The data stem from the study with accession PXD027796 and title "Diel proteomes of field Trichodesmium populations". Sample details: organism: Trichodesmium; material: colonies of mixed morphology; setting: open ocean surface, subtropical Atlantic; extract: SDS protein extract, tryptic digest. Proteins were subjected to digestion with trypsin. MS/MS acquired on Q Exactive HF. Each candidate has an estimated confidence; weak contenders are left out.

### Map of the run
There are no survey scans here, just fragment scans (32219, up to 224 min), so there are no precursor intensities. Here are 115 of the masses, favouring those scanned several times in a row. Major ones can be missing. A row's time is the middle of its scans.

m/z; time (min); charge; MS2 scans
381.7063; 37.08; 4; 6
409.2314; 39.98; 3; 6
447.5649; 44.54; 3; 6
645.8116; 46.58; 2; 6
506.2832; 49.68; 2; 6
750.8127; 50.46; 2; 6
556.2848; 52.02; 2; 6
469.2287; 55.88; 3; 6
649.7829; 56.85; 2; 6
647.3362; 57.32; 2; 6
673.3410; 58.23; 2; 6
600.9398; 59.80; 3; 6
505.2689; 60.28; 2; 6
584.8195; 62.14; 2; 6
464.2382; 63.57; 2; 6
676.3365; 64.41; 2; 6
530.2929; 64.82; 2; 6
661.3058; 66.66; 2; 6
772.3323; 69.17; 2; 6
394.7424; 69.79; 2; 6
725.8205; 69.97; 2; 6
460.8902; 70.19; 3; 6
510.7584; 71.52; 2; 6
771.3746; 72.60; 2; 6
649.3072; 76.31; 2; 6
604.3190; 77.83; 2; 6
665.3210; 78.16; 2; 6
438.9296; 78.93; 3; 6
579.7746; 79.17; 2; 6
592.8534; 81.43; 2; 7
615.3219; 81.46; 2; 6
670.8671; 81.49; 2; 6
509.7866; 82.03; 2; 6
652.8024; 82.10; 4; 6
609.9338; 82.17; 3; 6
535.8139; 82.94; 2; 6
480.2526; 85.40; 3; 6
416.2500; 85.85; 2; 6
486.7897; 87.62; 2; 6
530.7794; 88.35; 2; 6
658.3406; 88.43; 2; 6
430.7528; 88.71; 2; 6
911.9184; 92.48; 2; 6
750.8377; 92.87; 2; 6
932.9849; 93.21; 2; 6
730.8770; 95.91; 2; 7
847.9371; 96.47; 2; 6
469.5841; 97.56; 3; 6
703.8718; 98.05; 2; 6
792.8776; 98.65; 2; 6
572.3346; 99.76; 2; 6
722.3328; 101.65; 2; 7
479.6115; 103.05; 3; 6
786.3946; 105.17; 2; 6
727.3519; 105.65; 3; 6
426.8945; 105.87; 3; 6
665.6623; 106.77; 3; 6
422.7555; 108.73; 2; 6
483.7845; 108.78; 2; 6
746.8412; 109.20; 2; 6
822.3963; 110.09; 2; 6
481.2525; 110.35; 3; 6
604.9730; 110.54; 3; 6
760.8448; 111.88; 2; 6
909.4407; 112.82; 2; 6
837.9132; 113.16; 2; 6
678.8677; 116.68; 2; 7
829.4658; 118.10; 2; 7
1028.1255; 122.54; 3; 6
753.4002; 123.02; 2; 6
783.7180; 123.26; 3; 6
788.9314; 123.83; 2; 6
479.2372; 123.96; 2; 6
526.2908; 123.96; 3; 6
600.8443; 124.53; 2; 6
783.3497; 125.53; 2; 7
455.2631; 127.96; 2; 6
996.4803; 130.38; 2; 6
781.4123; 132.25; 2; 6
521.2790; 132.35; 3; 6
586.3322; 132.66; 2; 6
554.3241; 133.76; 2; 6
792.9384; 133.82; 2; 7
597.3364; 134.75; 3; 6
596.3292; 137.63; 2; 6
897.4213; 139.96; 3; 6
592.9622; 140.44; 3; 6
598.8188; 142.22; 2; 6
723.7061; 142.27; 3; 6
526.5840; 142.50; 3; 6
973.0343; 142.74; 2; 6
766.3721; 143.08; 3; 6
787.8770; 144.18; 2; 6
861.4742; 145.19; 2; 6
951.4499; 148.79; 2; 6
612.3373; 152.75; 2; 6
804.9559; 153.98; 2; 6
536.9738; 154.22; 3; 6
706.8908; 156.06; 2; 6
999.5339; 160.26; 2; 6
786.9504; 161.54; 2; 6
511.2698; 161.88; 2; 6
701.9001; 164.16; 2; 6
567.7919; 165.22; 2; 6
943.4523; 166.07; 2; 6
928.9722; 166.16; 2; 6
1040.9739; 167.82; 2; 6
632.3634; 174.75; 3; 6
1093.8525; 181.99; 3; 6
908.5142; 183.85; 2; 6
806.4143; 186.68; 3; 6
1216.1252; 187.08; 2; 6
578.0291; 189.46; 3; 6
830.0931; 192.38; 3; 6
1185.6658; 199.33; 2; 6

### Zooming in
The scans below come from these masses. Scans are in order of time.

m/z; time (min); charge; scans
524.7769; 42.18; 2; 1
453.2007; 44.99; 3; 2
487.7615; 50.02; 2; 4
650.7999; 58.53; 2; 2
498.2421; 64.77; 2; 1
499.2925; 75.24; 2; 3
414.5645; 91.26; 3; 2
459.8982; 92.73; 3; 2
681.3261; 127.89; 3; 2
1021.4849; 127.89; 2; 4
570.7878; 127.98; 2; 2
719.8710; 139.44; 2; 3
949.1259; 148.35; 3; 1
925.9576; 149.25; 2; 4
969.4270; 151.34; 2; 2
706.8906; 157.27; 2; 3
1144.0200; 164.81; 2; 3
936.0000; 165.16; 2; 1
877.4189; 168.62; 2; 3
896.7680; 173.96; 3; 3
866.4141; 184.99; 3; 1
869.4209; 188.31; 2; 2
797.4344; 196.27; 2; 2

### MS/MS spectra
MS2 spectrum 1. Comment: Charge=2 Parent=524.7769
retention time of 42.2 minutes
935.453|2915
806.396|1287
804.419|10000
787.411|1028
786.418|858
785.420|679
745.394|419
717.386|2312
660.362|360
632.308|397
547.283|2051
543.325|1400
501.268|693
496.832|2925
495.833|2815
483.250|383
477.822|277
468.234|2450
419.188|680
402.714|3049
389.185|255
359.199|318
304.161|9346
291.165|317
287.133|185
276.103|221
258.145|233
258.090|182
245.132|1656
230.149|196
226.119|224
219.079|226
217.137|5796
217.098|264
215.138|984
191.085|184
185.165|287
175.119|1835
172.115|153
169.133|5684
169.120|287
Leading candidate: IMSGIKDER (99%)
Fragment annotation:
175.12,y1+
191.09,internal MS-CO
217.14,a2+
219.08,internal MS
245.13,b2+
258.09,internal MSG-H2O
258.15,internal SGI
276.10,internal MSG
287.13,y2-NH3+
304.16,y2+
359.20,y6++
389.19,b4+
402.71,y7++
419.19,y3+
468.23,y8++
547.28,y4+
660.36,y5+
717.39,y6+
745.39,b7+
804.42,y7+
935.45,y8+

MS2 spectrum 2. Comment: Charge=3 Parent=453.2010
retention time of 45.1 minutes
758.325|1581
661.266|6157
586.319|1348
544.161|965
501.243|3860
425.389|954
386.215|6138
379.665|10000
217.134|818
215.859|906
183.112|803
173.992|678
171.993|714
Leading candidate: FGFTFPC[+57.0215]DGPGR (90%)
Fragment annotation:
379.67,y7++
386.22,y4+
501.24,y5+
661.27,y6+
758.33,y7+

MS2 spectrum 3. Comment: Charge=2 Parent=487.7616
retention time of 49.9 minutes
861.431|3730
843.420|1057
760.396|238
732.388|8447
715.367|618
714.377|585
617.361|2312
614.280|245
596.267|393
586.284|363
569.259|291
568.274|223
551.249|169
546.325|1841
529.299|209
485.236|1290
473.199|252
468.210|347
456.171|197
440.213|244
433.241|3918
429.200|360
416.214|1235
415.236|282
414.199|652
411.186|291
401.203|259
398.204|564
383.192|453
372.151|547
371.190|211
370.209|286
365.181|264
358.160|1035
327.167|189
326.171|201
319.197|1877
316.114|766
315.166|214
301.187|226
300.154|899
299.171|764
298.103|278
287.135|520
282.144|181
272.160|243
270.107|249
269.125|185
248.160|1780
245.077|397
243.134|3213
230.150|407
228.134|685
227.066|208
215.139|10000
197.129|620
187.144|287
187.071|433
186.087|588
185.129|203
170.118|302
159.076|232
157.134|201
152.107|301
Leading candidate: LEDAINATK (40%); else IEDALNATK (40%); else LEDALNATK (15%)
Fragment annotation under the best match:
157.13,internal AI-CO
159.08,internal DA-CO
185.13,internal AI
186.09,internal NA
187.07,internal DA
215.14,a2+
227.07,internal ED-H2O
228.13,internal IN
230.15,y2-H2O+
243.13,b2+
245.08,internal ED
248.16,y2+
269.13,internal NAT-H2O
287.14,internal NAT
298.10,internal EDA-H2O
299.17,internal AIN
300.15,internal DAI
301.19,y3-H2O+
316.11,internal EDA
319.20,y3+
358.16,b3+
370.21,internal AINA
401.20,a4+
411.19,b4-H2O+
414.20,internal DAIN
416.21,y4-NH3+
429.20,b4+
433.24,y4+
529.30,y5-NH3+
546.33,y5+
617.36,y6+
714.38,y7-H2O+
715.37,y7-NH3+
732.39,y7+
843.42,y8-H2O+
861.43,y8+

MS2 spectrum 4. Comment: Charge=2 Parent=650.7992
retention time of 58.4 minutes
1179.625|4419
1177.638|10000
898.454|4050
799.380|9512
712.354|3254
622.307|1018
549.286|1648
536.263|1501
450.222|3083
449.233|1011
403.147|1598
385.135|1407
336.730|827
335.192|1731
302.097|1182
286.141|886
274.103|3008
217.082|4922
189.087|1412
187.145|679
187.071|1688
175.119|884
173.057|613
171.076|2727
Leading candidate: TDGEVSYVDSTK (99%)
Fragment annotation:
173.06,internal DG
187.07,internal GE
189.09,a2+
217.08,b2+
274.10,b3+
286.14,internal GEV
302.10,internal DGE
335.19,y3+
385.14,b4-H2O+
403.15,b4+
450.22,y4+
549.29,y5+
712.35,y6+
799.38,y7+
898.45,y8+

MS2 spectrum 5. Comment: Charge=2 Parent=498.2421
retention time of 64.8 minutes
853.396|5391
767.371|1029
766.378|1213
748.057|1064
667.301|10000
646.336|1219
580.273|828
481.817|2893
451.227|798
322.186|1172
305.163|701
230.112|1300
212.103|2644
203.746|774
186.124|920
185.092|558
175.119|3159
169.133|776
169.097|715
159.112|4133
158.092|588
Leading candidate: AASVSEEFR (99%)
Fragment annotation:
158.09,y1-NH3+
175.12,y1+
212.10,b3-H2O+
230.11,b3+
305.16,y2-NH3+
322.19,y2+
451.23,y3+
580.27,y4+
667.30,y5+
766.38,y6+
853.40,y7+

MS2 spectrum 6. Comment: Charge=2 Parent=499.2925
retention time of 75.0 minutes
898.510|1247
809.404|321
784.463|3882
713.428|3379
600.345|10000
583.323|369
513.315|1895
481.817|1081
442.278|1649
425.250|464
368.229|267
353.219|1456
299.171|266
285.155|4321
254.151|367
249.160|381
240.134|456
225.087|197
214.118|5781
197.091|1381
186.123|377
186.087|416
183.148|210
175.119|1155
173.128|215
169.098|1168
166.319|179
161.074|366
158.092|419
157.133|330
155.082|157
Leading candidate: VNAISAGPIR (99%)
Fragment annotation:
155.08,internal GP
158.09,y1-NH3+
175.12,y1+
186.09,internal NA
186.12,a2+
197.09,b2-NH3+
214.12,b2+
285.16,b3+
299.17,internal NAI
368.23,y3-NH3+
425.25,y4-NH3+
442.28,y4+
513.32,y5+
583.32,y6-NH3+
600.35,y6+
713.43,y7+
784.46,y8+
898.51,y9+

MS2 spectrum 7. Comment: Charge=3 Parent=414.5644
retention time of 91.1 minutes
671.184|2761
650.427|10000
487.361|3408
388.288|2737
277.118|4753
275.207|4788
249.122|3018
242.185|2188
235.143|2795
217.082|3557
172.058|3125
Leading candidate: FESEVYVLKK (99%)
Fragment annotation:
217.08,internal ES
242.19,internal LK
249.12,a2+
275.21,y2+
277.12,b2+
388.29,y3+
487.36,y4+
650.43,y5+

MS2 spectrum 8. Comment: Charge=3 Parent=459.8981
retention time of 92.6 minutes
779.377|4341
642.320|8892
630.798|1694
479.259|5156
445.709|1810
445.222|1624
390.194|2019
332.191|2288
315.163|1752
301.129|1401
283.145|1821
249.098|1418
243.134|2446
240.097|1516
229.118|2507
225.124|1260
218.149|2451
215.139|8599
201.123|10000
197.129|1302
Leading candidate: VELEQHYFNAK (99%)
Fragment annotation:
201.12,a2+
215.14,internal EL-CO
218.15,y2+
225.12,internal EL-H2O
229.12,b2+
243.13,internal EL
301.13,internal HY
315.16,y3-NH3+
332.19,y3+
390.19,y6++
445.71,y7-NH3++
479.26,y4+
630.80,y10-H2O++
642.32,y5+
779.38,y6+

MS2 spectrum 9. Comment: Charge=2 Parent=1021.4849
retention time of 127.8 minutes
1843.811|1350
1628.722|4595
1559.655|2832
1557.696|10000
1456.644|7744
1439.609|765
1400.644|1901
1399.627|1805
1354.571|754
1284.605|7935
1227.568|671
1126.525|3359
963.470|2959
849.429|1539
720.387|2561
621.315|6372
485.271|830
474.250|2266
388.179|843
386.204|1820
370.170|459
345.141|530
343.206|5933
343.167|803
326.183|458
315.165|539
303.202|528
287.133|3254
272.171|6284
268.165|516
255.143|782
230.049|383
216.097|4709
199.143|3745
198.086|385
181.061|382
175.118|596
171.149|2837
Leading candidate: VVSQATGDGTYNEVFMAPR (99%)
Fragment annotation:
171.15,a2+
175.12,y1+
198.09,internal SQ-H2O
199.14,b2+
216.10,internal SQ
255.14,y2-NH3+
268.17,b3-H2O+
272.17,y2+
287.13,internal SQA
315.17,internal VSQ
326.18,y3-NH3+
343.21,y3+
345.14,internal ATGD
386.20,internal VSQA
388.18,internal SQAT
474.25,y4+
485.27,b5+
621.32,y5+
720.39,y6+
849.43,y7+
963.47,y8+
1126.53,y9+
1227.57,y10+
1284.61,y11+
1399.63,y12+
1439.61,y13-NH3+
1456.64,y13+
1557.70,y14+
1628.72,y15+
1843.81,y17+

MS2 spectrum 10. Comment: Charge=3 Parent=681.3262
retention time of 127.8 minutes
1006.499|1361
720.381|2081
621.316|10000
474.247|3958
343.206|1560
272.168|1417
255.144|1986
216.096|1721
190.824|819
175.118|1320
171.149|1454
Same neutral mass as scan 9, in a different charge state and at about the same time. Shared peaks include scan 9's y1+, y2+, y3+, y4+, y5+ and y6+.
Leading candidate: VVSQATGDGTYNEVFMAPR (90%)
Fragment annotation:
171.15,a2+
175.12,y1+
216.10,internal SQ
255.14,y2-NH3+
272.17,y2+
343.21,y3+
474.25,y4+
621.32,y5+
720.38,y6+

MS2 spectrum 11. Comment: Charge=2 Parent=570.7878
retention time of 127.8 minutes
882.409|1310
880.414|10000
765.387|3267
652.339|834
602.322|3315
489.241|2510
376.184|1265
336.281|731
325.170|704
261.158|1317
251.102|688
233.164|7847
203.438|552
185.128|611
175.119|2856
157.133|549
Leading candidate: FLDYLQADR (99%)
Fragment annotation:
175.12,y1+
233.16,a2+
261.16,b2+
376.18,b3+
489.24,y4+
602.32,y5+
652.34,b5+
765.39,y6+
880.41,y7+

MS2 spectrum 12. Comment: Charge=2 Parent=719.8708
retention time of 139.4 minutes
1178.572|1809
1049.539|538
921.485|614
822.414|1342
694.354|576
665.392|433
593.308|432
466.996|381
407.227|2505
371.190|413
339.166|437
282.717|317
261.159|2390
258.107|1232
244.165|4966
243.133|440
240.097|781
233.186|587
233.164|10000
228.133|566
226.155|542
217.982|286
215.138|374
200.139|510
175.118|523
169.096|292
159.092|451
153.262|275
Leading candidate: FIEQVQTWYPK (99%)
Fragment annotation:
159.09,imm(W)
200.14,internal QV-CO
215.14,internal IE-CO
226.16,y2-H2O+
228.13,internal QV
233.16,a2+
240.10,internal EQ-H2O
243.13,internal IE
244.17,y2+
258.11,internal EQ
261.16,b2+
339.17,y5-NH3++
371.19,internal IEQ
407.23,y3+
593.31,y4+
694.35,y5+
822.41,y6+
921.49,y7+
1049.54,y8+
1178.57,y9+

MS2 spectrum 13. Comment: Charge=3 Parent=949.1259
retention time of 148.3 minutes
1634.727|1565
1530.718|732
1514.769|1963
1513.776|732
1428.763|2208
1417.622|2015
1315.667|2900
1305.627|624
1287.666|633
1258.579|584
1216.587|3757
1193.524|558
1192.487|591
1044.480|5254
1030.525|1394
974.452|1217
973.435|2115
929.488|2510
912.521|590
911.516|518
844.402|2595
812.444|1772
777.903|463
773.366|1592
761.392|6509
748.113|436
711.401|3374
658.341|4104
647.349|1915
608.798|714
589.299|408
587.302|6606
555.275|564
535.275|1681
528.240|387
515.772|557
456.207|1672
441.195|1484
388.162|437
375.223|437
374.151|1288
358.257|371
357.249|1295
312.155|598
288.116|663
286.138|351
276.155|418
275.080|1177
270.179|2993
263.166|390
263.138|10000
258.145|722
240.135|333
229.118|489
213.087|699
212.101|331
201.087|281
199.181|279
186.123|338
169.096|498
Leading candidate: none found

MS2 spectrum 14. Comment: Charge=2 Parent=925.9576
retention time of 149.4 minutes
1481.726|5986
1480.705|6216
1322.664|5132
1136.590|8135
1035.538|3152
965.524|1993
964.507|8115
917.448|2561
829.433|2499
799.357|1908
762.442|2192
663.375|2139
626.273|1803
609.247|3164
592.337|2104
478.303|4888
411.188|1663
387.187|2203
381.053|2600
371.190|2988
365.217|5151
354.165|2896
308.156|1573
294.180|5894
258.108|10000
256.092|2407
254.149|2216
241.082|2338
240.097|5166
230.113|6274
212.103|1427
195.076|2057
Leading candidate: QELGTDATASDVANLAFK (99%)
Fragment annotation:
230.11,a2+
240.10,b2-H2O+
241.08,b2-NH3+
258.11,b2+
294.18,y2+
354.17,b3-NH3+
365.22,y3+
371.19,b3+
387.19,internal LGTD
411.19,b4-NH3+
478.30,y4+
592.34,y5+
626.27,b6-H2O+
663.38,y6+
762.44,y7+
799.36,b8-NH3+
917.45,precursor-NH3++
964.51,y9+
1035.54,y10+
1136.59,y11+
1322.66,y13+
1480.71,y15+

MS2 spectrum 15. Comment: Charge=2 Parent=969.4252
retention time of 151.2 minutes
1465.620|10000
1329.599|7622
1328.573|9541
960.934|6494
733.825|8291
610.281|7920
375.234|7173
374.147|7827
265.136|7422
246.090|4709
Leading candidate: NMAGVHYFTDYYDSVR (90%)
Fragment annotation:
246.09,b2+
374.15,b4+
610.28,b6+
1328.57,y10+
1465.62,y11+

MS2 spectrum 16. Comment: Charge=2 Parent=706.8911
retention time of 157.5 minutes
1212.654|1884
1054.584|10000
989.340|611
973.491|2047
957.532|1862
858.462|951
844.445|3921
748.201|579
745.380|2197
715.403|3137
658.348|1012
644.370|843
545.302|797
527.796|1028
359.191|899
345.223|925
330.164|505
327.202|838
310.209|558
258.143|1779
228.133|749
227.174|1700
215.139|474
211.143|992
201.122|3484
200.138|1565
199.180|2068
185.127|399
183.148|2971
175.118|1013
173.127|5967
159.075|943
Leading candidate: SLGTPIEAVAE[+14.0157]GVR (45%)
Fragment annotation:
159.08,internal GT
173.13,a2+
175.12,y1+
183.15,internal PI-CO
201.12,b2+
211.14,internal PI
258.14,b3+
359.19,b4+
527.80,y10++
545.30,y5+
644.37,y6+
715.40,y7+
844.45,y8+
957.53,y9+
1054.58,y10+
1212.65,y12+

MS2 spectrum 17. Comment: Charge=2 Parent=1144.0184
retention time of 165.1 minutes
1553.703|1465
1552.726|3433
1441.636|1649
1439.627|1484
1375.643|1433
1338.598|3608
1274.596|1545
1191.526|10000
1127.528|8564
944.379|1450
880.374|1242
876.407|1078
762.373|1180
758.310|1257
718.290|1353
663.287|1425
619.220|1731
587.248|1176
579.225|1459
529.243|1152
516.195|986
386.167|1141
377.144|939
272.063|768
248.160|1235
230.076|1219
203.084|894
Leading candidate: AMFNDGVLTFPAM[+15.9949]NVNDADTK (99%)
Fragment annotation:
203.08,b2+
230.08,internal ND
248.16,y2+
377.14,internal FND
386.17,internal NDGV
529.24,internal PAM[+15.9949]NV
579.23,b5+
619.22,b6-NH3+
663.29,y6+
718.29,b7-NH3+
762.37,y7+
876.41,y8+
1127.53,y11-CH4SO+
1191.53,y11+
1274.60,y12-CH4SO+
1338.60,y12+
1375.64,y13-CH4SO+
1439.63,y13+
1552.73,y14+

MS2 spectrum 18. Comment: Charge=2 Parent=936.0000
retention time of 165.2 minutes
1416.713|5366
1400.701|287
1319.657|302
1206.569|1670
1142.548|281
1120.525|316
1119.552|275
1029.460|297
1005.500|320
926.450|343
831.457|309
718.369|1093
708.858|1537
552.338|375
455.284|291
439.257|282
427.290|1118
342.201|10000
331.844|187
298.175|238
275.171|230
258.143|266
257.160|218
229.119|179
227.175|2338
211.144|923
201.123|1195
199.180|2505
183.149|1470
Leading candidate: LIDIPISNC[+71.0371]INSEIQK (90%)
Fragment annotation:
183.15,internal IP-CO
199.18,a2+
201.12,internal IS
211.14,internal IP
227.18,b2+
229.12,internal ID
257.16,y2-H2O+
258.14,y2-NH3+
275.17,y2+
298.18,internal PIS
342.20,b3+
427.29,a4+
439.26,internal IDIP
455.28,b4+
552.34,b5+
708.86,y12++
718.37,y6+
831.46,y7+
1005.50,y8+
1119.55,y9+
1206.57,y10+
1319.66,y11+
1416.71,y12+

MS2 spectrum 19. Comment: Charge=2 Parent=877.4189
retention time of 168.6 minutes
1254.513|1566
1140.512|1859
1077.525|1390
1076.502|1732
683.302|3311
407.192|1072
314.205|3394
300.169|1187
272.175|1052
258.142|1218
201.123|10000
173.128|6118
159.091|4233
Leading candidate: TVIWNGPM[+15.9949]GVFEMEK (90%)
Fragment annotation:
159.09,imm(W)
173.13,a2+
201.12,b2+
258.14,y2-H2O+
272.18,internal IW-CO
300.17,internal IW
314.21,b3+
407.19,y3+
683.30,y5+
1076.50,y10-CH4SO+
1140.51,y10+

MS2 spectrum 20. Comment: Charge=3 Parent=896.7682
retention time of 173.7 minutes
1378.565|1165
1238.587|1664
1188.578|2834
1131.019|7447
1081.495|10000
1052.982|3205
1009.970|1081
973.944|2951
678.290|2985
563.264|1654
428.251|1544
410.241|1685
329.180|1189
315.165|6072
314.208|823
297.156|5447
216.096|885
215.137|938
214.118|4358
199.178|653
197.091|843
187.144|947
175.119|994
Leading candidate: VNTLVGSALEAVRGEQAEADDEQMR (90%)
Fragment annotation:
175.12,y1+
187.14,internal TL-CO
197.09,b2-NH3+
214.12,b2+
215.14,internal TL
216.10,internal NT
297.16,b3-H2O+
314.21,internal TLV
315.17,b3+
329.18,internal NTL
410.24,b4-H2O+
428.25,b4+
563.26,y4+
678.29,y5+
973.94,y17++
1052.98,y19++
1081.50,y20++
1131.02,y21++
1378.57,y12+

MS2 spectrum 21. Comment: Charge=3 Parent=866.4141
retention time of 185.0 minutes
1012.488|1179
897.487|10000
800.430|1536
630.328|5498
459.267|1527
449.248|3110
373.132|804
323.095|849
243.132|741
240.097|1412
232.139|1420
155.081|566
Leading candidate: ESGLNLDELLEQEDDPGLGNGGLGR (60%)
Fragment annotation:
155.08,internal PG
232.14,y2+
243.13,internal EL
373.13,internal QED
449.25,y10++
459.27,y5+
630.33,y7+
800.43,y9+
897.49,y10+

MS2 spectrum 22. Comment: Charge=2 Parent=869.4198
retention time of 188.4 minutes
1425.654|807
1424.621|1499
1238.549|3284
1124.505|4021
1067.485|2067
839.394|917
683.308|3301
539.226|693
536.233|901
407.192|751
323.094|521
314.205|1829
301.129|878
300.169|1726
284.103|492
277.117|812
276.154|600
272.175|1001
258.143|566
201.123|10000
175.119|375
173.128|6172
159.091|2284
Relative to scan 19, the neutral mass is about 16.00 Da lighter. Shared peaks include that scan's b2+, b3+, y3+ and y5+. Moved by the same mass: that scan's y10+ to 1124.51.
Leading candidate: TVIWNGPMGVFEMEK (99%)
Fragment annotation:
159.09,imm(W)
173.13,a2+
201.12,b2+
258.14,y2-H2O+
272.18,internal IW-CO
276.15,y2+
277.12,internal FE
300.17,internal IW
301.13,internal WN
314.21,b3+
407.19,y3+
536.23,y4+
683.31,y5+
839.39,y7+
1067.49,y9+
1124.51,y10+
1238.55,y11+
1424.62,y12+

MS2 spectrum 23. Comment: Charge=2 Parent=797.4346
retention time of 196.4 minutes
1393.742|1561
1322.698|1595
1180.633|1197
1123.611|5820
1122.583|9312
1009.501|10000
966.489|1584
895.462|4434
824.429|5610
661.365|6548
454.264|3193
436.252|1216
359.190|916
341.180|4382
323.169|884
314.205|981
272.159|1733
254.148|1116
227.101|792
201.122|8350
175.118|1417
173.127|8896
Leading candidate: SIASLINAYPEIFR (99%)
Fragment annotation:
173.13,a2+
175.12,y1+
201.12,b2+
227.10,internal PE
254.15,b3-H2O+
272.16,b3+
314.21,internal SLI
341.18,b4-H2O+
359.19,b4+
454.26,b5-H2O+
661.37,y5+
824.43,y6+
895.46,y7+
1009.50,y8+
1122.58,y9+
1322.70,y11+
1393.74,y12+

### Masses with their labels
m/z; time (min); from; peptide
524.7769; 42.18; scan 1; IMSGIKDER
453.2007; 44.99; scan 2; FGFTFPC[+57.0215]DGPGR
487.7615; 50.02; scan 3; LEDAINATK (I or L uncertain)
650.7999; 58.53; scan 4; TDGEVSYVDSTK
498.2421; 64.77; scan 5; AASVSEEFR
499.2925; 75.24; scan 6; VNAISAGPIR
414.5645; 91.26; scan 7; FESEVYVLKK
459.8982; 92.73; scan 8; VELEQHYFNAK
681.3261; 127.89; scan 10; VVSQATGDGTYNEVFMAPR
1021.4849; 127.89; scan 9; VVSQATGDGTYNEVFMAPR
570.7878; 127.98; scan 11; FLDYLQADR
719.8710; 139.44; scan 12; FIEQVQTWYPK
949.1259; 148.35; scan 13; unknown
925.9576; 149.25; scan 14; QELGTDATASDVANLAFK
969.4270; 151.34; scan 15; NMAGVHYFTDYYDSVR
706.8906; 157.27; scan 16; SLGTPIEAVAE[+14.0157]GVR (only a guess)
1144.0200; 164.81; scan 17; AMFNDGVLTFPAM[+15.9949]NVNDADTK
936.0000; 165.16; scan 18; LIDIPISNC[+71.0371]INSEIQK
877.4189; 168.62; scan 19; TVIWNGPM[+15.9949]GVFEMEK
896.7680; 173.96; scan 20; VNTLVGSALEAVRGEQAEADDEQMR
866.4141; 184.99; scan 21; ESGLNLDELLEQEDDPGLGNGGLGR (uncertain)
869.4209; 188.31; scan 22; TVIWNGPMGVFEMEK
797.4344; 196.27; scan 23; SIASLINAYPEIFR